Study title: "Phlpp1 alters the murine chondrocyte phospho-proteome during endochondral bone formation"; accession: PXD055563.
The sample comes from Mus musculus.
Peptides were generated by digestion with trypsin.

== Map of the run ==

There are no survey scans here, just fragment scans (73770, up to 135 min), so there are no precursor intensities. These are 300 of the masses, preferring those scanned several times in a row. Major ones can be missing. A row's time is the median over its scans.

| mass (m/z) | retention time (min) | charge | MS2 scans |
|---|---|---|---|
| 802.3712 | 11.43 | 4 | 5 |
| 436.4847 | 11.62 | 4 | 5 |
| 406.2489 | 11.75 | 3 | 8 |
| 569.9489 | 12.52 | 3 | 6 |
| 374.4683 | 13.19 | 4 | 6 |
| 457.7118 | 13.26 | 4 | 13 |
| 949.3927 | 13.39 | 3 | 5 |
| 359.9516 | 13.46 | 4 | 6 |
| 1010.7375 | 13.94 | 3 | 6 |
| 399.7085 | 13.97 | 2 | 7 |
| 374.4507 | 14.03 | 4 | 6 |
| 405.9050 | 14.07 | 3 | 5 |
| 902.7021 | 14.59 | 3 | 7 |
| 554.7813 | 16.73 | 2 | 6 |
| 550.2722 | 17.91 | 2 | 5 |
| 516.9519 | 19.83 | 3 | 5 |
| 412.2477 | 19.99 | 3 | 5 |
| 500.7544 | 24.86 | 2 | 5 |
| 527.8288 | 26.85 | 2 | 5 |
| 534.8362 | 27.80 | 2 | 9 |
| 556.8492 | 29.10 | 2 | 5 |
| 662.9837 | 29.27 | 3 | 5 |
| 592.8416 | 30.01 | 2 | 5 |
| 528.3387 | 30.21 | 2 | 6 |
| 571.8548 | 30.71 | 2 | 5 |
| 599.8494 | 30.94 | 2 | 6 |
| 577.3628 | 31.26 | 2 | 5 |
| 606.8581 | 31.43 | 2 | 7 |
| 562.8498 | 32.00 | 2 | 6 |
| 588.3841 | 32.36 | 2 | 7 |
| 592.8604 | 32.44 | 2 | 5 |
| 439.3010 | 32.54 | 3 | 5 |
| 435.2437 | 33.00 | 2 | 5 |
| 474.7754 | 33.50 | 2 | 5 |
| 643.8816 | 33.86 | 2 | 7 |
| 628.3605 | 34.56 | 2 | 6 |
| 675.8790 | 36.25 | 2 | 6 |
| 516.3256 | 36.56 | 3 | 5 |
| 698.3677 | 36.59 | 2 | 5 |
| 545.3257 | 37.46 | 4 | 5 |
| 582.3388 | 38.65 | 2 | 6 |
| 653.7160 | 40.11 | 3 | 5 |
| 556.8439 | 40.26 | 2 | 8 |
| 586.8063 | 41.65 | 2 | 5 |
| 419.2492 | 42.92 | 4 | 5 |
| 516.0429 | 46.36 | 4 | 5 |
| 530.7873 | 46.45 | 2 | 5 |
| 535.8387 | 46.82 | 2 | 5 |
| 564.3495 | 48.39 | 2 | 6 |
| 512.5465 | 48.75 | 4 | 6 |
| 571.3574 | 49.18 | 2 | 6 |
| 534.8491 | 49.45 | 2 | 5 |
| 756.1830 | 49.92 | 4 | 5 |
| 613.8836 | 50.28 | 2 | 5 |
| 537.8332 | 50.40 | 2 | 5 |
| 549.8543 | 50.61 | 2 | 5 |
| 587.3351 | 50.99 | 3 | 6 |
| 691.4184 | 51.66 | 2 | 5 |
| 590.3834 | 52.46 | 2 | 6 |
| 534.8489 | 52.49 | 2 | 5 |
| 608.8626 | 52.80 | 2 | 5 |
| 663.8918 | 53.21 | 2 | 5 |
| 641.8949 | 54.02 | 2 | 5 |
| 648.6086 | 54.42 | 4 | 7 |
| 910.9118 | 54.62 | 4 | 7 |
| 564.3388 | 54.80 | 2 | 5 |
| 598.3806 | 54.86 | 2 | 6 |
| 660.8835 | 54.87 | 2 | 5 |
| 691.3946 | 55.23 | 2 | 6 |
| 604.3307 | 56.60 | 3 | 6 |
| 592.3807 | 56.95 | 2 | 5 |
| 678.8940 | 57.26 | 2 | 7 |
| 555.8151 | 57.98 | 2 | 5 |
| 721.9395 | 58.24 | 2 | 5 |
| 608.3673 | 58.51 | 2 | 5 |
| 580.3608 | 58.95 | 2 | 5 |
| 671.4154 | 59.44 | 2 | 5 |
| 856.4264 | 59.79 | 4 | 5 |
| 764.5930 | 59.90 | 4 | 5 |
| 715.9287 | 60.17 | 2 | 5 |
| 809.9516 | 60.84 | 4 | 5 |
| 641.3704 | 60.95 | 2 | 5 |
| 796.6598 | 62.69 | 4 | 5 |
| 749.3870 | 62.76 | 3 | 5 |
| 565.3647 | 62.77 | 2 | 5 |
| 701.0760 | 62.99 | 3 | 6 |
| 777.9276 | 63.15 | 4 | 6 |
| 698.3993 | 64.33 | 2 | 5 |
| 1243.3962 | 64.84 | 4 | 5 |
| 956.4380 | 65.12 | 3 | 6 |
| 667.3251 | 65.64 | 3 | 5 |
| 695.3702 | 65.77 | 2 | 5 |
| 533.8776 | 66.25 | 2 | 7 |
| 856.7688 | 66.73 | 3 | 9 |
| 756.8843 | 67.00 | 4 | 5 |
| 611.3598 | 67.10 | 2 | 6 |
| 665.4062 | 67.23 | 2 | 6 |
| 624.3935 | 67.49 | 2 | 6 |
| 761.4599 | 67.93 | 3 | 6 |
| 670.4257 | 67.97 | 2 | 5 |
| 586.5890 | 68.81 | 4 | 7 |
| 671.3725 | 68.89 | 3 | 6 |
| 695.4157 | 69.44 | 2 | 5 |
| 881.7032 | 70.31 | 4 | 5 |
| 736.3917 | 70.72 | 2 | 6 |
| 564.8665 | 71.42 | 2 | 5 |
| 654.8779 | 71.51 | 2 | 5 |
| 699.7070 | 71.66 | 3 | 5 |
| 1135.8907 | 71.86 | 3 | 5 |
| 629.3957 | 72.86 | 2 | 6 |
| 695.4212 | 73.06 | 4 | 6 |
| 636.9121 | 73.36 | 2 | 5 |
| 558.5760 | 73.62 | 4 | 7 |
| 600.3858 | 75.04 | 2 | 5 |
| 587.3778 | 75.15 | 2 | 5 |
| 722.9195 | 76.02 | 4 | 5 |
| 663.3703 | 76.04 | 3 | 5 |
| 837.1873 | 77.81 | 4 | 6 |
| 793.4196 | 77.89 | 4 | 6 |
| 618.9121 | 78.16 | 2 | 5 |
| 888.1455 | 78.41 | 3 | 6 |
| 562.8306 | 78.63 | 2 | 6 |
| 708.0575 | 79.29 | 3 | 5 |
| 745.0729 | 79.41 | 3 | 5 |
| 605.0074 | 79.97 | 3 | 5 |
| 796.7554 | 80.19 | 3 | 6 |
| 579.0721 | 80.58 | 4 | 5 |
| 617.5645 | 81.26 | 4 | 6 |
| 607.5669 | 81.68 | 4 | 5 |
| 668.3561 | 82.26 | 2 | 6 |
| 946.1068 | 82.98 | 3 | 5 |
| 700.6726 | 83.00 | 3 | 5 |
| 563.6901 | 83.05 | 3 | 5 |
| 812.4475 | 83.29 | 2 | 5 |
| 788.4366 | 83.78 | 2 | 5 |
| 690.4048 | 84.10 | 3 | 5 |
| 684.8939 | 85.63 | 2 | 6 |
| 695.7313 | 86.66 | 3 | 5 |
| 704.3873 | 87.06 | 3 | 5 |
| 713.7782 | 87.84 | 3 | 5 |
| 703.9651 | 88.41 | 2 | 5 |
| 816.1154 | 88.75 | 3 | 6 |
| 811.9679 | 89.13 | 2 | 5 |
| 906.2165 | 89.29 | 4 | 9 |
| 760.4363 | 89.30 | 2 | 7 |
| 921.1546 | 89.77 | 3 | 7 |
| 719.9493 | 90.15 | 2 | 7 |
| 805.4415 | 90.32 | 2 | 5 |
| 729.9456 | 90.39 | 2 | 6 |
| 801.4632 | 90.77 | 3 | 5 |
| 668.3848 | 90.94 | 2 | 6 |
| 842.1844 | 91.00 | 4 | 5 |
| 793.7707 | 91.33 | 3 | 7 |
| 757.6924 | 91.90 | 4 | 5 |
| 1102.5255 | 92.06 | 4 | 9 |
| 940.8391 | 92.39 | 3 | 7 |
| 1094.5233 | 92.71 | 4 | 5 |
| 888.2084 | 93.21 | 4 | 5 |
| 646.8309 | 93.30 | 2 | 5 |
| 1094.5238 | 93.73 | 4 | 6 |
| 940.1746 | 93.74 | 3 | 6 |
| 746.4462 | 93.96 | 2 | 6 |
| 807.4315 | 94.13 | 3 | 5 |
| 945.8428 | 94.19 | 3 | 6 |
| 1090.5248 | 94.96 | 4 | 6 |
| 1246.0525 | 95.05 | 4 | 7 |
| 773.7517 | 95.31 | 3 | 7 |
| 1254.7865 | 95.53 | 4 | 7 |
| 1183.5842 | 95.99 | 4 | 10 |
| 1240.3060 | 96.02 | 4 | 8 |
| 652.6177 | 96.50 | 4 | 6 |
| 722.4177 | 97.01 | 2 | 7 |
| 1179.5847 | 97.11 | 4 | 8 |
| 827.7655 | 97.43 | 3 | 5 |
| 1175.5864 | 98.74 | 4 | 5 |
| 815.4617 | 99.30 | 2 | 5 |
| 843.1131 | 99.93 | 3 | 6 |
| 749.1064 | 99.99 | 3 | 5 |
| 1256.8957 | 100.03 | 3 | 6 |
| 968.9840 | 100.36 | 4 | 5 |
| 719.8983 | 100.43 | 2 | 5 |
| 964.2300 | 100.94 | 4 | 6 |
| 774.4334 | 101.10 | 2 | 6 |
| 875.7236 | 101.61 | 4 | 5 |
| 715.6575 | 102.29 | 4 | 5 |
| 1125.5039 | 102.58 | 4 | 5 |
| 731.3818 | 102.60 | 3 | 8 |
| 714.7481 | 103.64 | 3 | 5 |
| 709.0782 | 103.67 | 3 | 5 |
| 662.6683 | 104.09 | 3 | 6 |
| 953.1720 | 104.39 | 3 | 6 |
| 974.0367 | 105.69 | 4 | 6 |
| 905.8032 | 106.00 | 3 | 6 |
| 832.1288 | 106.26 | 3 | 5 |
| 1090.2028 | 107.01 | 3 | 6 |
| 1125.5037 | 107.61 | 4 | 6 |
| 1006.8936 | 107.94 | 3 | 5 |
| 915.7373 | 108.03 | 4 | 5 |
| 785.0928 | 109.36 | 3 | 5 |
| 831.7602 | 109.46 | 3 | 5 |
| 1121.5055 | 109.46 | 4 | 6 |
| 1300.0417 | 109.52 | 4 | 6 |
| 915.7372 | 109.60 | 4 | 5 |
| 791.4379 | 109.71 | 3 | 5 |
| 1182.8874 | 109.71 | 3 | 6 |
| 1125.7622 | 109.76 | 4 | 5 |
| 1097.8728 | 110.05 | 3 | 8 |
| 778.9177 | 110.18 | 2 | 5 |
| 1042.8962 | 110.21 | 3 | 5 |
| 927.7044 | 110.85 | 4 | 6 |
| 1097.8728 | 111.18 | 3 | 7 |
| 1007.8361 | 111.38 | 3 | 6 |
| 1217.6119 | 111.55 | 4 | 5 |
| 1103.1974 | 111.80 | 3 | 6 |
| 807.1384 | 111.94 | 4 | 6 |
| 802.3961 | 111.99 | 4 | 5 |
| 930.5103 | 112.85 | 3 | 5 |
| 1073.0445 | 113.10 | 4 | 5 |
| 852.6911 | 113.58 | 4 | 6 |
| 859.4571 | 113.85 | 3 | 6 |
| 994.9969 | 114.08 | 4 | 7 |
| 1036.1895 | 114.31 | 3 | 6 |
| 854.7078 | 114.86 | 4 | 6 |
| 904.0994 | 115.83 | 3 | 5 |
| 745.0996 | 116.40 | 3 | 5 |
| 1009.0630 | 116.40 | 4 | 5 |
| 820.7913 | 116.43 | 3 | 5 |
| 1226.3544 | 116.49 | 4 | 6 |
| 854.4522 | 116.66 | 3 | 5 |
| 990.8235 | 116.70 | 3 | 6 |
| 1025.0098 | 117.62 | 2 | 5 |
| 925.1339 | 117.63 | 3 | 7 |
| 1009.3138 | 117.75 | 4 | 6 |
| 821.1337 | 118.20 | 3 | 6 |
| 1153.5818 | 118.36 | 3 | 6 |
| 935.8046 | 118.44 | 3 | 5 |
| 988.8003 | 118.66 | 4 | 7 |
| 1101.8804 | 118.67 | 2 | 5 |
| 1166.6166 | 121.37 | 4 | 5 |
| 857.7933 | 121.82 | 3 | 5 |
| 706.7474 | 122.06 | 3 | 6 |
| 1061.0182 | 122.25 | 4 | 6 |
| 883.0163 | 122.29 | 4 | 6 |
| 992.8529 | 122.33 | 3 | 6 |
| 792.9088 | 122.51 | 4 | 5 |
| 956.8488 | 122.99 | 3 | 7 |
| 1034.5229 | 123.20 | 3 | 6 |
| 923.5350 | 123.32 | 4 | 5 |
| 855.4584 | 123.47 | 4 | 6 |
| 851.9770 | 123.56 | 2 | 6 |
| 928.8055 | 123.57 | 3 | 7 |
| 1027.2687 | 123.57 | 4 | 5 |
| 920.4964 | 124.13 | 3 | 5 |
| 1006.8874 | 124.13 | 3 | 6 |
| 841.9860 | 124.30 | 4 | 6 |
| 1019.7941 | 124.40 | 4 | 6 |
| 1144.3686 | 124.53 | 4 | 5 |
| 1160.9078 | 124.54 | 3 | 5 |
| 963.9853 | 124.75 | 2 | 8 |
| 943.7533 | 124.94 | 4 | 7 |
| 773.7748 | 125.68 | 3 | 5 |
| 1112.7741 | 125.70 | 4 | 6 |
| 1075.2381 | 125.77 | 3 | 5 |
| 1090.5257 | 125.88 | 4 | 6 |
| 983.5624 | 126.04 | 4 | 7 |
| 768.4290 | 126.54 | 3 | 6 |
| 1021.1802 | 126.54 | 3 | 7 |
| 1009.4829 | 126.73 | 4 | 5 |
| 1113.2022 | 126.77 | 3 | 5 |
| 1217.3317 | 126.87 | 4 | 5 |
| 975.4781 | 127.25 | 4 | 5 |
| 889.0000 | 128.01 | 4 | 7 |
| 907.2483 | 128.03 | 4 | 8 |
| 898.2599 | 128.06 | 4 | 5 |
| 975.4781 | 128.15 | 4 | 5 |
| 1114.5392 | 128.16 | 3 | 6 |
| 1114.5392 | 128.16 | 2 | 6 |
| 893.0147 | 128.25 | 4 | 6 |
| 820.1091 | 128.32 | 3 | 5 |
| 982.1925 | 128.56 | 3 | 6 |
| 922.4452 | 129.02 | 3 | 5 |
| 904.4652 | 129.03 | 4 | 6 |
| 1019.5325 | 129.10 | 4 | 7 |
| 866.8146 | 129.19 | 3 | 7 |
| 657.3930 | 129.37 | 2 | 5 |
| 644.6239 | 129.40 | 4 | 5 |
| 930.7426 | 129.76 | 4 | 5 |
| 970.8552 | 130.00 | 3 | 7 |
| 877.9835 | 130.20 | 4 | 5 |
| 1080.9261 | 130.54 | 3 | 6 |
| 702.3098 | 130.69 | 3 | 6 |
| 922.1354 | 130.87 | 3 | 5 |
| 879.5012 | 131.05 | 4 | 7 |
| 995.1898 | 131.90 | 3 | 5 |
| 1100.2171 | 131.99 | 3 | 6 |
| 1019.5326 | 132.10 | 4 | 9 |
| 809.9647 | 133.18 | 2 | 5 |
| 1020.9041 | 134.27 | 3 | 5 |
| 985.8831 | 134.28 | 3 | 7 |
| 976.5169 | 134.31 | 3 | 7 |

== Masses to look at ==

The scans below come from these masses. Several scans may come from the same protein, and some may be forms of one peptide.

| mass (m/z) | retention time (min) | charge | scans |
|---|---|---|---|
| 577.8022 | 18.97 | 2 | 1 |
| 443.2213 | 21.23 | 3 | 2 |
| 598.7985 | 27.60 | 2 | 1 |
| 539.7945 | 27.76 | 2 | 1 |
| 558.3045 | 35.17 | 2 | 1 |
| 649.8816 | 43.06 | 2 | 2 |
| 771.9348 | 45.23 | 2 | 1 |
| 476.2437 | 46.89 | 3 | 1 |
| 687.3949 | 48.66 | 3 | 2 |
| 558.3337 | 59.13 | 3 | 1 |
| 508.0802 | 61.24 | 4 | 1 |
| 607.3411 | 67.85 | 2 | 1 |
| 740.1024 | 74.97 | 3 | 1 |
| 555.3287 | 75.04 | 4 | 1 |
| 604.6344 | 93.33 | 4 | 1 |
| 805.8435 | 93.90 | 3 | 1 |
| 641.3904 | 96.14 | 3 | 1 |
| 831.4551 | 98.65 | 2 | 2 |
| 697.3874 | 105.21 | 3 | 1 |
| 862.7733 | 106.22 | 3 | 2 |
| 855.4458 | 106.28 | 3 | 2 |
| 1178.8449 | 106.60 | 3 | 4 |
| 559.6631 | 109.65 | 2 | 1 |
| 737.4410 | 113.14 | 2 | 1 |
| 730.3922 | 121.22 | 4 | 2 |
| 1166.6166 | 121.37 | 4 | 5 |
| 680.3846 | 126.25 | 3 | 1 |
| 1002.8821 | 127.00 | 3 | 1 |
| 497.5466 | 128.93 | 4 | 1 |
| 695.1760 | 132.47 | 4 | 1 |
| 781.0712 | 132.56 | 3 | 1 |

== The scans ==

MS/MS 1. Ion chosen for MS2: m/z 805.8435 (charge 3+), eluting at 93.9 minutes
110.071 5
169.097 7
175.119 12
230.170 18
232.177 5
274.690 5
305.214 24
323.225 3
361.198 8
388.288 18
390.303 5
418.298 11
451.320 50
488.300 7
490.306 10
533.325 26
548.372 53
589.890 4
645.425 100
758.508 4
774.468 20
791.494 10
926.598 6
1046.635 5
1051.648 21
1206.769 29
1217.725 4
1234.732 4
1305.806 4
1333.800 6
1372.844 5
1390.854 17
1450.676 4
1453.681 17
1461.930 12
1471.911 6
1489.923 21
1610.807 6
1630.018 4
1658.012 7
Candidates, best first:
1. [+304.2071]-LDLQK[+304.2071]PSVPAIPPK[+304.2071]	0.99
Source protein: SH3 domain-containing kinase-binding protein 1 (Sh3kbp1, Q8R550)
Identified fragments: 169.10: int PA, 274.69: y2 2+, 305.21: tag ion, 390.30: a1, 418.30: b1, 451.32: y1, 533.33: b2, 548.37: y2, 645.43: y3, 758.51: y4, 774.47: b4, 926.60: y6, 1206.77: b5, 1372.84: b7-H2O, 1390.85: b7, 1461.93: a8, 1471.91: b8-H2O, 1489.92: b8, 1630.02: a10, 1658.01: b10

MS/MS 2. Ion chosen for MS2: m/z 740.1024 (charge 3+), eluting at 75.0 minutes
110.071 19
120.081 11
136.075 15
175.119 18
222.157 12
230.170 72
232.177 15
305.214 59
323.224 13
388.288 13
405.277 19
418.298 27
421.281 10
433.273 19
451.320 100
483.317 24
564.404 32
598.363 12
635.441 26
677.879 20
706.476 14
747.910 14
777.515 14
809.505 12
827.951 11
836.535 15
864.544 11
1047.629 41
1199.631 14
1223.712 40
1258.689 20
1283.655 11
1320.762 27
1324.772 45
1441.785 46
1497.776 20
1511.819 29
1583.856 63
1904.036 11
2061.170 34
Candidates, best first:
1. [+304.2071]-LK[+304.2071]DEEMSAAAIK[+304.2071]	0.99
Source protein: Rho-associated protein kinase 2 (Rock2, P70336)
Identified fragments: 305.21: tag ion, 418.30: b1, 451.32: y1, 483.32: b3 2+, 564.40: y2, 635.44: y3, 677.88: b6 2+, 706.48: y4, 747.91: b8-H2O 2+, 777.52: y5, 827.95: b10 2+, 864.54: y6, 1223.71: b5, 1441.79: b7, 1583.86: b9

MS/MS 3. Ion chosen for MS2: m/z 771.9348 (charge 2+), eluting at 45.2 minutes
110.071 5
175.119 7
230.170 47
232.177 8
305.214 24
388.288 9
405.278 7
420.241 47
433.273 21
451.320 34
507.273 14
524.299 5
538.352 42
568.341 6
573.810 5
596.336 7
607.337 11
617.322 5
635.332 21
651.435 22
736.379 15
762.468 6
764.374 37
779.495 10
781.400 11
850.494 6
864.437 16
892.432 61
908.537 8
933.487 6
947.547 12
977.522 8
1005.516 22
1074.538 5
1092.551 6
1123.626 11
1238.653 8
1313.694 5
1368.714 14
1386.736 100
Candidates, best first:
1. [+304.2071]-DSQEQLSK[+304.2071]	0.99
Source protein: Rho-associated protein kinase 2 (Rock2, P70336)
Identified fragments: 305.21: tag ion, 420.24: b1, 451.32: y1, 507.27: b2, 538.35: y2, 607.34: a3, 617.32: b3-H2O, 635.33: b3, 651.44: y3, 736.38: a4, 762.47: y4-NH3, 764.37: b4, 779.50: y4, 864.44: a5, 892.43: b5, 908.54: y5, 977.52: a6, 1005.52: b6, 1074.54: b7-H2O, 1092.55: b7, 1123.63: y7

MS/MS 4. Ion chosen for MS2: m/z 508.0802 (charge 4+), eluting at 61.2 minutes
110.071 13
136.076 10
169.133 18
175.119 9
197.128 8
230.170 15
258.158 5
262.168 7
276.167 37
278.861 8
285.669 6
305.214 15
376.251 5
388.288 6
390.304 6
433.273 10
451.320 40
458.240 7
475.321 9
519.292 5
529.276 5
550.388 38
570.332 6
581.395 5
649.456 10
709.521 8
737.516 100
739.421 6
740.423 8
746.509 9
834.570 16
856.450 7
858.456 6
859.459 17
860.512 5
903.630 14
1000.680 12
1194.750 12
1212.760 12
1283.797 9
Candidates, best first:
1. [+304.2071]-K[+304.2071]PPPPSAPVVK[+304.2071]	0.99
Source protein: SH3 domain-containing kinase-binding protein 1 (Sh3kbp1, Q8R550)
Identified fragments: 169.13: int PV-CO, 197.13: int PV, 305.21: tag ion, 451.32: y1, 550.39: y2, 649.46: y3, 709.52: a1, 737.52: b1, 746.51: y4, 834.57: b2, 903.63: a3, 1194.75: b6-H2O, 1212.76: b6, 1283.80: b7

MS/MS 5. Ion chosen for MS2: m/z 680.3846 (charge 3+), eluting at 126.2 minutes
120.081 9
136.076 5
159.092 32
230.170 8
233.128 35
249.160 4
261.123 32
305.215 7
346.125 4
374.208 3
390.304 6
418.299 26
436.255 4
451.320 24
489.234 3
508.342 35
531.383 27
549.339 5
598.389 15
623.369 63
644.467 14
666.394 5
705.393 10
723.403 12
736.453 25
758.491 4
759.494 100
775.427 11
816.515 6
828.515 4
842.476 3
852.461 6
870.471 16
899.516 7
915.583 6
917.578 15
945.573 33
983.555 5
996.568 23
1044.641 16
Candidates, best first:
1. [+304.2071]-MLSSFLTEDLFK[+304.2071]	0.99
Source protein: Aminopeptidase N (Anpep, P97449)
Identified fragments: 120.08: F immonium, 305.22: tag ion, 436.26: b1, 451.32: y1, 549.34: b2, 598.39: y2, 705.39: b4-H2O, 723.40: b4, 842.48: a5, 852.46: b5-H2O, 870.47: b5, 983.56: b6

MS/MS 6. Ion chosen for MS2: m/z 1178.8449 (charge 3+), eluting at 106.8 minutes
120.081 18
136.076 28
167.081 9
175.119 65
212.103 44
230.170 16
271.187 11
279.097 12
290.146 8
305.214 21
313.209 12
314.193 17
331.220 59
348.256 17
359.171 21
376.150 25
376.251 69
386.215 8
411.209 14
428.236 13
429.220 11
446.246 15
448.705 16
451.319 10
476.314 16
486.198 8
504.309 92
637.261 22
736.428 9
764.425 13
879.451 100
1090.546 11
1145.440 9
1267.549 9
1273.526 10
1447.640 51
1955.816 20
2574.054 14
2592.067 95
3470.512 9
Candidates, best first:
1. [+304.2071]-AQPYDPNFYDETYDYGGFTMM[+15.9949]FDDRR	0.45
2. [+304.2071]-AQPYDPNFYDETYDYGGFTM[+15.9949]MFDDRR	0.45
Source protein: Heterogeneous nuclear ribonucleoprotein K (Hnrnpk, P61979)
Identified fragments, taking the likeliest candidate: 120.08: F immonium, 136.08: Y immonium, 175.12: y1, 212.10: int PN, 279.10: int YD, 305.21: tag ion, 313.21: y2-H2O, 314.19: y2-NH3, 331.22: y2, 348.26: a1, 359.17: int PNF, 376.15: int PYD, 376.25: b1, 428.24: y3-H2O, 429.22: y3-NH3, 446.25: y3, 476.31: a2, 504.31: b2, 637.26: int PNFYD, 736.43: a4, 764.43: b4, 879.45: b5, 1090.55: b7, 1447.64: y12-CH4SO, 1955.82: y16-CH4SO, 2592.07: y21-CH4SO

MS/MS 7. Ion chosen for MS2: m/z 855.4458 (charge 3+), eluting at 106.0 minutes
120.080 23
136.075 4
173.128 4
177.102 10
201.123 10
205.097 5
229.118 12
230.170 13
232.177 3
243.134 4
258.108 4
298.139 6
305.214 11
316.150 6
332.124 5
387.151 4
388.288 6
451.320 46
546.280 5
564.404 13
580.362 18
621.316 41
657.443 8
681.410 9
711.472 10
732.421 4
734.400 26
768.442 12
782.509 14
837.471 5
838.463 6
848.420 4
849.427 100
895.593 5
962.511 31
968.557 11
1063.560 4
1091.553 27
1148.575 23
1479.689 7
Candidates, best first:
1. [+304.2071]-SNDIDLEGFDSVISSTEK[+304.2071]	0.99
Source protein: SH3 domain-containing kinase-binding protein 1 (Sh3kbp1, Q8R550)
Identified fragments: 120.08: F immonium, 173.13: int IS-CO, 177.10: int GF-CO, 201.12: int IS, 205.10: int GF, 229.12: int DI, 243.13: int LE, 305.21: tag ion, 451.32: y1, 580.36: y2, 621.32: b3, 681.41: y3, 734.40: b4, 768.44: y4, 837.47: y5-H2O, 849.43: b5, 962.51: b6, 968.56: y6, 1063.56: a7, 1091.55: b7, 1148.58: b8, 1479.69: b11-H2O

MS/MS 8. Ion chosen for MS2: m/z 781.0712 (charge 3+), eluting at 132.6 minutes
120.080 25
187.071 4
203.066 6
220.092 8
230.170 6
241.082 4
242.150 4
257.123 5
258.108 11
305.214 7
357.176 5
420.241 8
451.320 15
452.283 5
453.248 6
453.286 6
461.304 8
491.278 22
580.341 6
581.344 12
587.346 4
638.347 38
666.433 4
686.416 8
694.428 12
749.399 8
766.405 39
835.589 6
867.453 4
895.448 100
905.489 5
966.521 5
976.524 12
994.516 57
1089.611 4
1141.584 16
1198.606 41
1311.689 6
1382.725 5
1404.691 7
Candidates, best first:
1. [+304.2071]-DAFQEVFGLAVVVGEAGQSN	0.99
Source protein: Protein PRRC1 (Prrc1, Q3UPH1)
Identified fragments: 120.08: F immonium, 187.07: int GE, 203.07: y2-NH3, 220.09: y2, 242.15: int GLA, 257.12: int AGQ, 258.11: int QE, 305.21: tag ion, 357.18: int QEV, 420.24: b1, 491.28: b2, 638.35: b3, 766.41: b4, 867.45: a5, 895.45: b5, 966.52: a6, 994.52: b6, 1141.58: b7, 1198.61: b8, 1311.69: b9, 1382.73: b10

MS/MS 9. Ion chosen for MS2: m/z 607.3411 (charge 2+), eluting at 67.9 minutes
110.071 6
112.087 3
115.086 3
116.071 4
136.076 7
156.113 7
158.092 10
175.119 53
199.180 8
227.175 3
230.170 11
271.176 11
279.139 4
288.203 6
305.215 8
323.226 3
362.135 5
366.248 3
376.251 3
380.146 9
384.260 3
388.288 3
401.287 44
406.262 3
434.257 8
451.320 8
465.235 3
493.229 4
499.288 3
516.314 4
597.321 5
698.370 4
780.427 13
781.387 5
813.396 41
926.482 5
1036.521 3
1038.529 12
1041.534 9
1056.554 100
Candidates, best first:
1. [+304.2071]-EYTDIIR	0.99
Source protein: Ubiquitin-conjugating enzyme E2 R1 (Cdc34, Q8CFI2)
Identified fragments: 112.09: R-NH3 immonium, 136.08: Y immonium, 158.09: y1-NH3, 175.12: y1, 199.18: int II-CO, 227.18: int II, 271.18: y2-NH3, 288.20: y2, 305.22: tag ion, 362.14: int YTD-H2O, 380.15: int YTD, 384.26: y3-NH3, 401.29: y3, 406.26: a1, 434.26: b1, 493.23: int YTDI, 499.29: y4-NH3, 516.31: y4, 597.32: b2, 698.37: b3, 780.43: y6, 813.40: b4, 926.48: b5

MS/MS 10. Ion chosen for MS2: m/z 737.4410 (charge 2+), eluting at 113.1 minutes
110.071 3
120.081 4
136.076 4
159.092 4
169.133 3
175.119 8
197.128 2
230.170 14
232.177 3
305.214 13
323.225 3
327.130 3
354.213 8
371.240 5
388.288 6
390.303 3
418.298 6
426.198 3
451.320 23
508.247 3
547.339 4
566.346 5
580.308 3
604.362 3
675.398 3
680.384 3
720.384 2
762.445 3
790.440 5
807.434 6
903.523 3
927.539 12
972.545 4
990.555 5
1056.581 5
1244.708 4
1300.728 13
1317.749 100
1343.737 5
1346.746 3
Candidates, best first:
1. [+304.2071]-LEGWLSLPVR	0.99
Source protein: Rho-associated protein kinase 2 (Rock2, P70336)
Identified fragments: 159.09: W immonium, 175.12: y1, 305.21: tag ion, 354.21: y3-NH3, 371.24: y3, 390.30: a1, 418.30: b1, 547.34: b2, 604.36: b3, 762.45: a4, 790.44: b4, 903.52: b5, 927.54: y8, 972.55: b6-H2O, 990.56: b6, 1056.58: y9

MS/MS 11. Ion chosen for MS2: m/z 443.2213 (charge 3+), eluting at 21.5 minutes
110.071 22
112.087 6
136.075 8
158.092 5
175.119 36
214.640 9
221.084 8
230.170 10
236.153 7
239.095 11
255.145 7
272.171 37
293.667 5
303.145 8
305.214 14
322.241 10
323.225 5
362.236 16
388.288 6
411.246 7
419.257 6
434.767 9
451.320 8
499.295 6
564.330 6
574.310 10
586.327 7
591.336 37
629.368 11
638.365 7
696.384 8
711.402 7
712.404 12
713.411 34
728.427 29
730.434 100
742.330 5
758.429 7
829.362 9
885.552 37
Candidates, best first:
1. [+304.2071]-GHSC[+47.9847]YRPR	0.90
Source protein: Small ribosomal subunit protein eS6 (Rps6, P62754)
Identified fragments: 110.07: H immonium, 112.09: R-NH3 immonium, 136.08: Y immonium, 158.09: y1-NH3, 175.12: y1, 214.64: y3 2+, 255.15: y2-NH3, 272.17: y2, 293.67: b3 2+, 305.21: tag ion, 362.24: b1, 411.25: y3-NH3, 499.30: b2, 574.31: y4-NH3, 586.33: b3, 591.34: y4, 742.33: y5, 829.36: y6

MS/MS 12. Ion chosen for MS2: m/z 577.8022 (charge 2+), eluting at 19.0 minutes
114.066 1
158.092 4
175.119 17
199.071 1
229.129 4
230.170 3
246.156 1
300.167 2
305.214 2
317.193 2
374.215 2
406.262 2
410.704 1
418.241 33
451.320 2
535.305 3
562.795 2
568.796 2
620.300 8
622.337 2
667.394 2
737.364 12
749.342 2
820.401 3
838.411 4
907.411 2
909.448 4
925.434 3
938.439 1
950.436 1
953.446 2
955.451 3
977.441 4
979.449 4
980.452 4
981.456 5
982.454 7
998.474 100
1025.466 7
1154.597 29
Candidates, best first:
1. [+304.2071]-TESDTAAR	0.99
Source protein: Rho-associated protein kinase 2 (Rock2, P70336)
Identified fragments: 158.09: y1-NH3, 175.12: y1, 229.13: y2-NH3, 246.16: y2, 300.17: y3-NH3, 305.21: tag ion, 317.19: y3, 406.26: b1, 418.24: y4, 535.31: b2, 568.80: precursor-H2O 2+, 620.30: y6, 622.34: b3, 737.36: b4, 749.34: y7, 820.40: b5-H2O, 838.41: b5, 909.45: b6, 1154.60: precursor

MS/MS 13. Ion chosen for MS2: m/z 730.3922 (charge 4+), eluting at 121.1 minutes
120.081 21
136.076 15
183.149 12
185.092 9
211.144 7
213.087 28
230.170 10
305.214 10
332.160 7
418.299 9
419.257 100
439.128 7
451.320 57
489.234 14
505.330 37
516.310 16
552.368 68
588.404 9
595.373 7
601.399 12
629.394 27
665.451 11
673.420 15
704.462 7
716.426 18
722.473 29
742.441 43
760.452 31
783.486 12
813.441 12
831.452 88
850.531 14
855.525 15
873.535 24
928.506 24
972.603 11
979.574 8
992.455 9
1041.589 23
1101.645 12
Candidates, best first:
1. [+304.2071]-NPLSDPLYDC[+57.0215]IFTVEGAGLTK[+304.2071]	0.99
Source protein: Protein-glutamine gamma-glutamyltransferase 2 (Tgm2, P21981)
Identified fragments: 120.08: F immonium, 136.08: Y immonium, 183.15: int PL-CO, 185.09: int DP-CO, 211.14: int PL, 213.09: int DP, 305.21: tag ion, 419.26: b1, 439.13: int YDC[+57.0215], 451.32: y1, 489.23: int DPLY, 516.31: b2, 552.37: y2, 601.40: a3, 629.39: b3, 665.45: y3, 704.46: y4-H2O, 716.43: b4, 722.47: y4, 813.44: b5-H2O, 831.45: b5, 850.53: y6, 928.51: b6, 979.57: y7, 1041.59: b7

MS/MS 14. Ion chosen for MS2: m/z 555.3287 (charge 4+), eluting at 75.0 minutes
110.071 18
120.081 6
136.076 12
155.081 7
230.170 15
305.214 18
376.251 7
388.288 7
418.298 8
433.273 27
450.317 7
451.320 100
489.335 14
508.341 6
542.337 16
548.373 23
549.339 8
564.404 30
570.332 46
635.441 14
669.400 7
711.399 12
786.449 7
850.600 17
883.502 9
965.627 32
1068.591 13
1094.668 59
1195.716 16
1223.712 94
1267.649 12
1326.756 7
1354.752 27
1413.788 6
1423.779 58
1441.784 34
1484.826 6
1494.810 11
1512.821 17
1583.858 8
The same neutral mass as scan 2, at another charge and at about the same time. Recurring here: that scan's b1, b5, b7, b9, y1, y2 and y3.
Candidates, best first:
1. [+304.2071]-LK[+304.2071]DEEMSAAAIK[+304.2071]	0.99
Source protein: Rho-associated protein kinase 2 (Rock2, P70336)
Identified fragments: 305.21: tag ion, 418.30: b1, 451.32: y1, 564.40: y2, 635.44: y3, 850.60: b2, 965.63: b3, 1094.67: b4, 1195.72: a5, 1223.71: b5, 1326.76: a6, 1354.75: b6, 1413.79: a7, 1423.78: b7-H2O, 1441.78: b7, 1484.83: a8, 1494.81: b8-H2O, 1512.82: b8, 1583.86: b9

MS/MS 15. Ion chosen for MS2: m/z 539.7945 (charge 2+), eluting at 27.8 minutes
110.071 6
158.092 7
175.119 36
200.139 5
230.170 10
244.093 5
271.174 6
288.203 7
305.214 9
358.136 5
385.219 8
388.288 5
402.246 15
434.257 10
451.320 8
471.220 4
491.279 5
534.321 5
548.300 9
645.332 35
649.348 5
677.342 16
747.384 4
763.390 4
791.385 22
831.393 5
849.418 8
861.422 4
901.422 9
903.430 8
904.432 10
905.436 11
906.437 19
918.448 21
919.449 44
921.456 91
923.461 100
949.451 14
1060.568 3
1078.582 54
Candidates, best first:
1. [+304.2071]-EGGENIR	0.99
Source protein: NEDD4-like E3 ubiquitin-protein ligase WWP2 (Wwp2, Q9DBH0)
Identified fragments: 158.09: y1-NH3, 175.12: y1, 244.09: int GGE, 271.17: y2-NH3, 288.20: y2, 305.21: tag ion, 358.14: int GGEN, 385.22: y3-NH3, 402.25: y3, 434.26: b1, 491.28: b2, 548.30: b3, 645.33: y6, 649.35: a4, 677.34: b4, 763.39: a5, 791.39: b5, 1078.58: precursor

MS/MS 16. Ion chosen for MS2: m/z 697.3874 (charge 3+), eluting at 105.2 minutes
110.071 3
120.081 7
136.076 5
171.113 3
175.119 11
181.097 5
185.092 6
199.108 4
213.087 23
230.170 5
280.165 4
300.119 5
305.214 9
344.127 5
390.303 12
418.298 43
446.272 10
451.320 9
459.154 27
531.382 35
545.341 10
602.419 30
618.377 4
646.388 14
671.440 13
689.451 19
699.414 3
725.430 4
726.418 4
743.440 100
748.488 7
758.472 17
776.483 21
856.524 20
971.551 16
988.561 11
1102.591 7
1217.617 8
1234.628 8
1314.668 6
Candidates, best first:
1. [+304.2071]-IIASSPDMDLPTVSALR	0.99
Source protein: Pyrroline-5-carboxylate reductase 2 (Pycr2, Q922Q4)
Identified fragments: 171.11: int PT-CO, 175.12: y1, 181.10: int PT-H2O, 185.09: int SP, 199.11: int PT, 213.09: int PD, 300.12: int SPD, 305.21: tag ion, 344.13: int PDM, 390.30: a1, 418.30: b1, 446.27: y4, 459.15: int PDMD, 531.38: b2, 545.34: y5, 602.42: b3, 646.39: y6, 671.44: b4-H2O, 689.45: b4, 725.43: y7-H2O, 726.42: y7-NH3, 743.44: y7, 748.49: a5, 758.47: b5-H2O, 776.48: b5, 856.52: y8, 971.55: y9, 988.56: b7, 1102.59: y10, 1217.62: y11, 1234.63: b9, 1314.67: y12

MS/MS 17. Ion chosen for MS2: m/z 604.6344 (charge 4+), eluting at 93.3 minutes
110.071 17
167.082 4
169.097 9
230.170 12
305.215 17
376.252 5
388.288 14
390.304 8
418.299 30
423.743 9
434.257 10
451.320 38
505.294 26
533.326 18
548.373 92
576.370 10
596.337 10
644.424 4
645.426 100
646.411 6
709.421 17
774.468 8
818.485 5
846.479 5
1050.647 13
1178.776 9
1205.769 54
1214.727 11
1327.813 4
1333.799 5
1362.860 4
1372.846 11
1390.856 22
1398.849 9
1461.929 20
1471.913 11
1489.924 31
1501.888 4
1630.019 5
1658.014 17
Same neutral mass as scan 1, at another charge. Shared peaks include that scan's b2, b4, b7, b8, b10, y1, y2 and y3.
Candidates, best first:
1. [+304.2071]-LDLQK[+304.2071]PSVPAIPPK[+304.2071]	0.99
Source protein: SH3 domain-containing kinase-binding protein 1 (Sh3kbp1, Q8R550)
Identified fragments: 169.10: int PA, 305.22: tag ion, 390.30: a1, 418.30: b1, 451.32: y1, 533.33: b2, 548.37: y2, 645.43: y3, 646.41: b3, 774.47: b4, 1362.86: a7, 1372.85: b7-H2O, 1390.86: b7, 1461.93: a8, 1471.91: b8-H2O, 1489.92: b8, 1630.02: a10, 1658.01: b10

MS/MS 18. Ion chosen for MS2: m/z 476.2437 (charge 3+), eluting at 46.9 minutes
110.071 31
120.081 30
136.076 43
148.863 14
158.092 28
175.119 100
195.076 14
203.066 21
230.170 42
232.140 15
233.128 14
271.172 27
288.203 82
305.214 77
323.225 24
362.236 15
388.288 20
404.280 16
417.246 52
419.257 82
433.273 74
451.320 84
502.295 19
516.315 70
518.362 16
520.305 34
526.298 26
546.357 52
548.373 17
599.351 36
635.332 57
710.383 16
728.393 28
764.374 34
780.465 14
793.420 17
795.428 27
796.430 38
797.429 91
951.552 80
Candidates, best first:
1. [+304.2071]-NTDEM[+15.9949]VELR	0.99
Source protein: Heterogeneous nuclear ribonucleoprotein K (Hnrnpk, P61979)
Identified fragments: 158.09: y1-NH3, 175.12: y1, 288.20: y2, 305.21: tag ion, 417.25: y3, 419.26: b1, 502.30: b2-H2O, 516.32: y4, 520.31: b2, 599.35: y5-CH4SO, 635.33: b3, 728.39: y6-CH4SO, 764.37: b4

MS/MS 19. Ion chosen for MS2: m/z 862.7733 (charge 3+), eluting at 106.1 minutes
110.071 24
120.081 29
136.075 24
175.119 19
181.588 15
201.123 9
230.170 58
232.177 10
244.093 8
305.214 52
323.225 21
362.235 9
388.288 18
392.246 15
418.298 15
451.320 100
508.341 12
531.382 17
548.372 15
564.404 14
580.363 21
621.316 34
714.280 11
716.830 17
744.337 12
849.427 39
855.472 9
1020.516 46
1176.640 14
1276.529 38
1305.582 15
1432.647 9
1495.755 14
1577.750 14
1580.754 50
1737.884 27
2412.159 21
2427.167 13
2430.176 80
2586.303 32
Candidates, best first:
1. [+304.2071]-SNDIDLEGFDSVISSTEK[+304.2071] + a sodium ion in place of a proton (+21.982 Da) (site open)	0.40
Source protein: SH3 domain-containing kinase-binding protein 1 (Sh3kbp1, Q8R550), if the peptide is right
Identified fragments: 120.08: F immonium, 305.21: tag ion, 392.25: b1, 451.32: y1, 580.36: y2, 621.32: b3, 849.43: b5, 855.47: y5, 1432.65: b10, 1495.76: y11, 1737.88: y13, 2586.30: precursor

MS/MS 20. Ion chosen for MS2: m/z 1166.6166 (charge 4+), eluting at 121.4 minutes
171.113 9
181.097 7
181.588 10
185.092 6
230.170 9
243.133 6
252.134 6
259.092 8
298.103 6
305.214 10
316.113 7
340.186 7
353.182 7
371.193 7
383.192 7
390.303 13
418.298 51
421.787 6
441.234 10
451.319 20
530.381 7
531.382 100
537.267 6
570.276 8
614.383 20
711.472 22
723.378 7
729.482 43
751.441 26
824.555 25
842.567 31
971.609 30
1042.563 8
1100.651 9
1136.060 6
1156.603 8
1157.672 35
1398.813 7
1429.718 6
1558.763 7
Candidates, best first:
1. [+304.2071]-IIPTLEEGLQLPSPTATSQLPLESDAVEC[+57.0215]LNYQHYK[+304.2071]	0.90
Source protein: Heterogeneous nuclear ribonucleoprotein K (Hnrnpk, P61979)
Identified fragments: 171.11: int GL, 185.09: int PS, 243.13: int LE, 259.09: int EE, 298.10: int EEG-H2O, 305.21: tag ion, 316.11: int EEG, 340.19: int PLE, 371.19: int PTAT, 383.19: int PSPT, 390.30: a1, 418.30: b1, 441.23: int PTLE, 451.32: y1, 531.38: b2, 570.28: int PTLEE, 614.38: y2, 711.47: b4-H2O, 729.48: b4, 751.44: y3, 824.56: b5-H2O, 842.57: b5, 971.61: b6, 1042.56: y5, 1100.65: b7, 1156.60: y6, 1157.67: b8, 1398.81: b10, 1429.72: y8, 1558.76: y9

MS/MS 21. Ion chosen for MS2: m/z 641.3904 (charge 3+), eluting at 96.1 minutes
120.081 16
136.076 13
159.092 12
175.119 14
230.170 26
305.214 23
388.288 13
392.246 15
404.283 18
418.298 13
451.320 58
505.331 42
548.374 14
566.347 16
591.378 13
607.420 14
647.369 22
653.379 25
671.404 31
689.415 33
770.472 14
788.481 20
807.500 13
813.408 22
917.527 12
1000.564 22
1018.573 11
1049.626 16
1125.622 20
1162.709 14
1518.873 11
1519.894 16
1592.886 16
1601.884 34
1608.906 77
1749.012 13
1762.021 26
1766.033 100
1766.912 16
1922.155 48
Candidates, best first:
1. [+304.2071]-VENLLLEAEK[+304.2071]R	0.99
Source protein: Rho-associated protein kinase 2 (Rock2, P70336)
Identified fragments: 175.12: y1, 305.21: tag ion, 404.28: b1, 505.33: a2, 607.42: y2, 647.37: b3, 807.50: y4, 1049.63: y6, 1162.71: y7, 1518.87: y10, 1922.16: precursor

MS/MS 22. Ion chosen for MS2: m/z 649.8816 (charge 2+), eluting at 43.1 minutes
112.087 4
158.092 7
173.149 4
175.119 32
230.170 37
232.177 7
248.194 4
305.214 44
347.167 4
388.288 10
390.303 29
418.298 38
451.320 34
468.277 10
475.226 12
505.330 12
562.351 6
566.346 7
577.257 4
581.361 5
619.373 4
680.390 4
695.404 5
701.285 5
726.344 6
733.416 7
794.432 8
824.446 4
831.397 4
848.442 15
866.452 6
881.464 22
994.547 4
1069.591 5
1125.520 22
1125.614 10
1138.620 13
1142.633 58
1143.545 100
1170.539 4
Candidates, best first:
1. [+304.2071]-ISGGNDK[+304.2071]	0.99
Source protein: Small ribosomal subunit protein eS6 (Rps6, P62754)
Identified fragments: 305.21: tag ion, 390.30: a1, 418.30: b1, 451.32: y1, 505.33: b2, 562.35: b3, 566.35: y2, 619.37: b4, 680.39: y3, 733.42: b5, 794.43: y5, 848.44: b6, 881.46: y6

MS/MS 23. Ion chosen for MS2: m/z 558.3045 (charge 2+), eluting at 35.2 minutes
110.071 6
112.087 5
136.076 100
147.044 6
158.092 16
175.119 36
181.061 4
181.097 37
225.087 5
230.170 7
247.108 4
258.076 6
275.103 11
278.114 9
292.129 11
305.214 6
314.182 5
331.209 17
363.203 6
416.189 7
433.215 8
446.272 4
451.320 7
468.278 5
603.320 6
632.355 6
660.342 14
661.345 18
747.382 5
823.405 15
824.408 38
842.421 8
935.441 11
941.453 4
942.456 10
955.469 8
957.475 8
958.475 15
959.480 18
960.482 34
Candidates, best first:
1. [+304.2071]-YTSEGVR	0.98
Source protein: NEDD4-like E3 ubiquitin-protein ligase WWP2 (Wwp2, Q9DBH0)
Identified fragments: 112.09: R-NH3 immonium, 136.08: Y immonium, 158.09: y1-NH3, 175.12: y1, 305.21: tag ion, 314.18: y3-NH3, 331.21: y3, 468.28: b1, 824.41: b5-H2O, 842.42: b5

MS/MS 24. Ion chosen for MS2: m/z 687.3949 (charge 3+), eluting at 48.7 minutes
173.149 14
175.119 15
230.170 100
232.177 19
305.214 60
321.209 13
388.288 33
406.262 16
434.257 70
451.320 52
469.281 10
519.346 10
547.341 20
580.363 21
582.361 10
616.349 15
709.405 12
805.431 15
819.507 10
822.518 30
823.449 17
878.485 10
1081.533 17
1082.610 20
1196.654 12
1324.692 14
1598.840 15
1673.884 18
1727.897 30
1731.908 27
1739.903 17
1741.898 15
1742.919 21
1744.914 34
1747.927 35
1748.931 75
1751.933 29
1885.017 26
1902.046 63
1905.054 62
Candidates, best first:
1. [+304.2071]-ELK[+304.2071]EENEEK[+304.2071]	0.99
Source protein: Rho-associated protein kinase 2 (Rock2, P70336)
Identified fragments: 305.21: tag ion, 406.26: a1, 434.26: b1, 451.32: y1, 519.35: a2, 547.34: b2, 580.36: y2, 709.41: y3, 805.43: b8 2+, 823.45: y4, 1081.53: y6

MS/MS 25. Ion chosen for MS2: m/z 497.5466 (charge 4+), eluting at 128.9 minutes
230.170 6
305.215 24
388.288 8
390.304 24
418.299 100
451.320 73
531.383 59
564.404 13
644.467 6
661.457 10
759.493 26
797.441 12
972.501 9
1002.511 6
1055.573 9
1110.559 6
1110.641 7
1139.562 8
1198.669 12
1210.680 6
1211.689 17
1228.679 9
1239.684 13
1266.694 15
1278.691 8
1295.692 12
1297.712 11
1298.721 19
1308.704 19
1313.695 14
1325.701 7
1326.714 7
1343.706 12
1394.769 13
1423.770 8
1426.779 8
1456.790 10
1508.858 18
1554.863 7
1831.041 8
Candidates, best first:
1. [+304.2071]-IILDLISESPIK[+304.2071] + a calcium ion in place of two protons (+37.947 Da) (site open)	0.90
Source protein: Heterogeneous nuclear ribonucleoprotein K (Hnrnpk, P61979)
Identified fragments: 305.22: tag ion, 390.30: a1, 418.30: b1, 451.32: y1, 531.38: b2, 564.40: y2, 644.47: b3, 661.46: y3, 759.49: b4, 1002.51: y6, 1211.69: a8, 1228.68: y8, 1239.68: b8, 1298.72: a9, 1308.70: b9-H2O, 1325.70: y9-H2O, 1326.71: b9, 1343.71: y9, 1423.77: b10, 1456.79: y10

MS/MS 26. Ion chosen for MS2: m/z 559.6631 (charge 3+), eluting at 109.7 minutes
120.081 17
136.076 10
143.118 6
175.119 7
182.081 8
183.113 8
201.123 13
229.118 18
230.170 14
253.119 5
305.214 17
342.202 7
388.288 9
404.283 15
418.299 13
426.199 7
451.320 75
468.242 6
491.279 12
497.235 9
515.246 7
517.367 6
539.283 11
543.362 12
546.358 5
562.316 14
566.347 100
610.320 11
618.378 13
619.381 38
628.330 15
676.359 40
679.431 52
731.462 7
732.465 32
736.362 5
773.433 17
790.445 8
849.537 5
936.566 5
Candidates, best first:
1. IDLAGSALSGILDK[+304.2071]	0.99
Source protein: SH3 domain-containing kinase-binding protein 1 (Sh3kbp1, Q8R550)
Identified fragments: 201.12: a2, 229.12: b2, 305.21: tag ion, 342.20: b3, 451.32: y1, 539.28: b6-H2O, 566.35: y2, 610.32: b7-H2O, 628.33: b7, 679.43: y3, 849.54: y5, 936.57: y6

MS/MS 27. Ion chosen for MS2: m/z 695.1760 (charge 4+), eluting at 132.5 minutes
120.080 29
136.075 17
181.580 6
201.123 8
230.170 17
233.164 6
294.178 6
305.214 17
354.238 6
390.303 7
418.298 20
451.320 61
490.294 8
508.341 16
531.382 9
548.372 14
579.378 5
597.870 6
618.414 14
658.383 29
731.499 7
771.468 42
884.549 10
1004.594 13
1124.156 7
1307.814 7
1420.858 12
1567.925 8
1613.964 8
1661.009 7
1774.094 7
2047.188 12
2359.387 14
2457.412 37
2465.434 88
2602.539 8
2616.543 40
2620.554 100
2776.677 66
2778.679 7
Candidates, best first:
1. [+304.2071]-ILSISADIETIGEILK[+304.2071]K[+304.2071] and a sodium ion in place of a proton (+21.982 Da), position not fixed by the fragments	0.40
Source protein: Heterogeneous nuclear ribonucleoprotein K (Hnrnpk, P61979), if the peptide is right
Identified fragments: 305.21: tag ion, 390.30: a1, 418.30: b1, 451.32: y1, 531.38: b2, 618.41: b3, 731.50: b4, 1004.59: b7, 1124.16: y15 2+, 1661.01: y9, 1774.09: y10, 2047.19: y13

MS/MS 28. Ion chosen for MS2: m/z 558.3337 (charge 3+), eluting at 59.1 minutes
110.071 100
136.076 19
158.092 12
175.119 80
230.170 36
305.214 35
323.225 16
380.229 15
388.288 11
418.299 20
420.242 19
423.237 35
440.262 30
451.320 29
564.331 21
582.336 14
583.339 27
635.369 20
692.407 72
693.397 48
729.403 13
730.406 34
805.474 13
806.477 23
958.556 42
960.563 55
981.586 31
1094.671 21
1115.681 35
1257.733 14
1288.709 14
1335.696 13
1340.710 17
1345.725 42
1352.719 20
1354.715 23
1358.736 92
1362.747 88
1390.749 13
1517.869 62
Candidates, best first:
1. [+304.2071]-K[+304.2071]EDLYLQR	0.95
Source protein: Structural maintenance of chromosomes protein 4 (Smc4, Q8CG47)
Identified fragments: 136.08: Y immonium, 158.09: y1-NH3, 175.12: y1, 305.21: tag ion, 692.41: y5, 981.59: b3, 1094.67: b4, 1257.73: b5

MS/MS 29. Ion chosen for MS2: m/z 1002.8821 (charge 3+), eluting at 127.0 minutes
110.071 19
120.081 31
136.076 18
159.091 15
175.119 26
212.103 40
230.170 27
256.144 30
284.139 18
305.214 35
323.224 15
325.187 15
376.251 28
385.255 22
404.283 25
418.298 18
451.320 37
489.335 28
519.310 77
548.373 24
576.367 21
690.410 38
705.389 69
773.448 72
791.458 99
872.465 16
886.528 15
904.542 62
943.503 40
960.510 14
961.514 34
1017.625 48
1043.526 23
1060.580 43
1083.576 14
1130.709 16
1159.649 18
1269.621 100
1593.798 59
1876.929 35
Candidates, best first:
1. [+304.2071]-ALSNTLLLPWPNLPESEQQWPLR	0.99
Source protein: Exportin-6 (Xpo6, Q924Z6)
Identified fragments: 159.09: W immonium, 175.12: y1, 212.10: int PN, 256.14: int PW-CO, 284.14: int PW, 305.21: tag ion, 325.19: int PNL, 376.25: b1, 385.26: y3, 489.34: b2, 548.37: a3, 576.37: b3, 690.41: b4, 773.45: b5-H2O, 791.46: b5, 886.53: b6-H2O, 904.54: b6, 1017.63: b7, 1043.53: y8, 1130.71: b8, 1269.62: y10, 1593.80: y13, 1876.93: y15

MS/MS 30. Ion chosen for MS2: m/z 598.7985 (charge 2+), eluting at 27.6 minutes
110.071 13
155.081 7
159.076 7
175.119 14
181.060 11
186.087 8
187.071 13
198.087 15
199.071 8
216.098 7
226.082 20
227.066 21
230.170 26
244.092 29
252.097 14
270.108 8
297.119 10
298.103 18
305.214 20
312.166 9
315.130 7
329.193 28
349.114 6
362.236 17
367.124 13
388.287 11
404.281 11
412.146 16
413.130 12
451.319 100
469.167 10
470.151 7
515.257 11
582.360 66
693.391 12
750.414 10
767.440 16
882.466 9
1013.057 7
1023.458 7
Candidates, best first:
1. QDADGQMK[+304.2071]	0.99
Source protein: Rho-associated protein kinase 2 (Rock2, P70336)
Identified fragments: 159.08: int DA-CO, 186.09: int GQ, 187.07: int DA, 216.10: a2, 226.08: b2-H2O, 227.07: b2-NH3, 244.09: b2, 297.12: b3-H2O, 298.10: b3-NH3, 305.21: tag ion, 315.13: b3, 412.15: b4-H2O, 413.13: b4-NH3, 451.32: y1, 469.17: b5-H2O, 470.15: b5-NH3, 582.36: y2, 693.39: y3-NH3, 750.41: y4-NH3, 767.44: y4, 882.47: y5

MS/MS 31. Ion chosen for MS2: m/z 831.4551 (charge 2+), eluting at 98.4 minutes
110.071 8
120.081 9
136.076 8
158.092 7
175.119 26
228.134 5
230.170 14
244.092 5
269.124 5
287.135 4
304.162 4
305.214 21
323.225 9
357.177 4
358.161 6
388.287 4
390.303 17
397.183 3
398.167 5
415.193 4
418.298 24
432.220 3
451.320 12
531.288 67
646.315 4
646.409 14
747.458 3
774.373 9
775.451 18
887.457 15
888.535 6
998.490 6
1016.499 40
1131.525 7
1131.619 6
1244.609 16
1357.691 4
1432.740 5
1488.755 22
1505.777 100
Candidates, best first:
1. [+304.2071]-ILDEIGADVQER	0.99
Source protein: Pyrroline-5-carboxylate reductase 2 (Pycr2, Q922Q4)
Identified fragments: 158.09: y1-NH3, 175.12: y1, 228.13: int VQ, 244.09: int GAD, 287.14: y2-NH3, 304.16: y2, 305.21: tag ion, 357.18: int VQE, 358.16: int LDE, 390.30: a1, 415.19: y3-NH3, 418.30: b1, 432.22: y3, 531.29: y4, 646.32: y5, 646.41: b3, 747.46: a4, 774.37: y7, 775.45: b4, 887.46: y8, 888.54: b5, 998.49: y9-H2O, 1016.50: y9, 1131.53: y10, 1131.62: b8, 1244.61: y11

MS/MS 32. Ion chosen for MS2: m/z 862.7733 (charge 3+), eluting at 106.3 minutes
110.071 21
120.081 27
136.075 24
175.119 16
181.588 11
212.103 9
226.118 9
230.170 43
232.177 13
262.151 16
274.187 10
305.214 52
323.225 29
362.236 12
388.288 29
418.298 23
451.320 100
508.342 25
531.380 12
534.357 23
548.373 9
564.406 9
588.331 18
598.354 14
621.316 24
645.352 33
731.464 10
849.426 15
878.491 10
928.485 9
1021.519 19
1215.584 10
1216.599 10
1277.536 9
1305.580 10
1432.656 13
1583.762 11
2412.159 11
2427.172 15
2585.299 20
Candidates, best first:
1. [+304.2071]-SNDIDLEGFDSVISSTEK[+304.2071] + a sodium ion in place of a proton (+21.982 Da) (site open)	0.40
Source protein: SH3 domain-containing kinase-binding protein 1 (Sh3kbp1, Q8R550), if the peptide is right
Identified fragments: 120.08: F immonium, 305.21: tag ion, 451.32: y1, 621.32: b3, 849.43: b5, 1432.66: b10

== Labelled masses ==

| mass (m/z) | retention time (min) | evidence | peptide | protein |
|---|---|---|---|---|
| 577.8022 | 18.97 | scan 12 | [+304.2071]-TESDTAAR | Rock2 |
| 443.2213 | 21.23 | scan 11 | [+304.2071]-GHSC[+47.9847]YRPR | Rps6 |
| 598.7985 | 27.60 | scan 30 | QDADGQMK[+304.2071] | Rock2 |
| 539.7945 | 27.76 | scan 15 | [+304.2071]-EGGENIR | Wwp2 |
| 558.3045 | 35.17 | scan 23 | [+304.2071]-YTSEGVR | Wwp2 |
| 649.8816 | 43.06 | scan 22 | [+304.2071]-ISGGNDK[+304.2071] | Rps6 |
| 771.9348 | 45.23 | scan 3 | [+304.2071]-DSQEQLSK[+304.2071] | Rock2 |
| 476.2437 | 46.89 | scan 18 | [+304.2071]-NTDEM[+15.9949]VELR | Hnrnpk |
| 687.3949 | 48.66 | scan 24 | [+304.2071]-ELK[+304.2071]EENEEK[+304.2071] | Rock2 |
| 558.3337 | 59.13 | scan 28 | [+304.2071]-K[+304.2071]EDLYLQR | Smc4 |
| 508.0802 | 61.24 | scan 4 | [+304.2071]-K[+304.2071]PPPPSAPVVK[+304.2071] | Sh3kbp1 |
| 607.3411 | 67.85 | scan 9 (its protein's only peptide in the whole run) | [+304.2071]-EYTDIIR | Cdc34 (rests on one peptide) |
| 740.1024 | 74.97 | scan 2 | [+304.2071]-LK[+304.2071]DEEMSAAAIK[+304.2071] | Rock2 |
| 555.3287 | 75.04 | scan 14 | [+304.2071]-LK[+304.2071]DEEMSAAAIK[+304.2071] | Rock2 |
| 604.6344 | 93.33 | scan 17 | [+304.2071]-LDLQK[+304.2071]PSVPAIPPK[+304.2071] | Sh3kbp1 |
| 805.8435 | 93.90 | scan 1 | [+304.2071]-LDLQK[+304.2071]PSVPAIPPK[+304.2071] | Sh3kbp1 |
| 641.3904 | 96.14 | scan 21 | [+304.2071]-VENLLLEAEK[+304.2071]R | Rock2 |
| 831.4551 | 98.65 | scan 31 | [+304.2071]-ILDEIGADVQER | Pycr2 |
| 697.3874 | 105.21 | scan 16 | [+304.2071]-IIASSPDMDLPTVSALR | Pycr2 |
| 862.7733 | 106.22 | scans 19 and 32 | [+304.2071]-SNDIDLEGFDSVISSTEK[+304.2071] with a sodium ion in place of a proton (+21.982 Da) (unlocalised) (only a guess) | Sh3kbp1, if the peptide is right |
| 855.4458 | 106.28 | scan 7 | [+304.2071]-SNDIDLEGFDSVISSTEK[+304.2071] | Sh3kbp1 |
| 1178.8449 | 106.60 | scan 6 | [+304.2071]-AQPYDPNFYDETYDYGGFTMM[+15.9949]FDDRR (site uncertain) | Hnrnpk |
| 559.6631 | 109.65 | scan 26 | IDLAGSALSGILDK[+304.2071] | Sh3kbp1 |
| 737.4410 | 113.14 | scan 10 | [+304.2071]-LEGWLSLPVR | Rock2 |
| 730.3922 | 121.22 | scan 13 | [+304.2071]-NPLSDPLYDC[+57.0215]IFTVEGAGLTK[+304.2071] | Tgm2 |
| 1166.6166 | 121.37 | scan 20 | [+304.2071]-IIPTLEEGLQLPSPTATSQLPLESDAVEC[+57.0215]LNYQHYK[+304.2071] | Hnrnpk |
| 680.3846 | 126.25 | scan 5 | [+304.2071]-MLSSFLTEDLFK[+304.2071] | Anpep |
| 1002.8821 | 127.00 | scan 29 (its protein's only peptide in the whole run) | [+304.2071]-ALSNTLLLPWPNLPESEQQWPLR | Xpo6 (rests on one peptide) |
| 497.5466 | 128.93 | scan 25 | [+304.2071]-IILDLISESPIK[+304.2071] with a calcium ion in place of two protons (+37.947 Da); the site is not settled | Hnrnpk |
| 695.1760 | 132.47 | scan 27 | [+304.2071]-ILSISADIETIGEILK[+304.2071]K[+304.2071] plus a sodium ion in place of a proton (+21.982 Da), site not determined (only a guess) | Hnrnpk, if the peptide is right |
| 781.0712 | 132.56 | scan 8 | [+304.2071]-DAFQEVFGLAVVVGEAGQSN | Prrc1 |

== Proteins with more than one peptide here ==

- Scans 1, 4, 7, 17 and 26: 4 peptides of SH3 domain-containing kinase-binding protein 1 (Sh3kbp1, Q8R550). These scans cover residues 383-393, 432-445, 483-496 and 502-519 of its 709 residues. Scans 19 and 32 may belong here too.
- Scans 2, 3, 10, 12, 14, 21, 24 and 30: 7 peptides of Rho-associated protein kinase 2 (Rock2, P70336). These scans cover residues 573-580, 750-760, 853-860, 882-890, 998-1017 and 1153-1162 of its 1388 residues.
- Scans 6, 18, 20 and 25: 4 peptides of Heterogeneous nuclear ribonucleoprotein K (Hnrnpk, P61979). These scans cover residues 38-46, 104-139, 208-219 and 222-247 of its 463 residues. Scan 27 may belong here too.
- Scans 11 and 22: 2 peptides of Small ribosomal subunit protein eS6 (Rps6, P62754). These scans cover residues 52-58 and 80-87 of its 249 residues.
- Scans 15 and 23: 2 peptides of NEDD4-like E3 ubiquitin-protein ligase WWP2 (Wwp2, Q9DBH0). These scans cover residues 454-460 and 689-695 of its 870 residues.
- Scans 16 and 31: 2 peptides of Pyrroline-5-carboxylate reductase 2 (Pycr2, Q922Q4). These scans cover residues 30-46 and 78-89 of its 320 residues.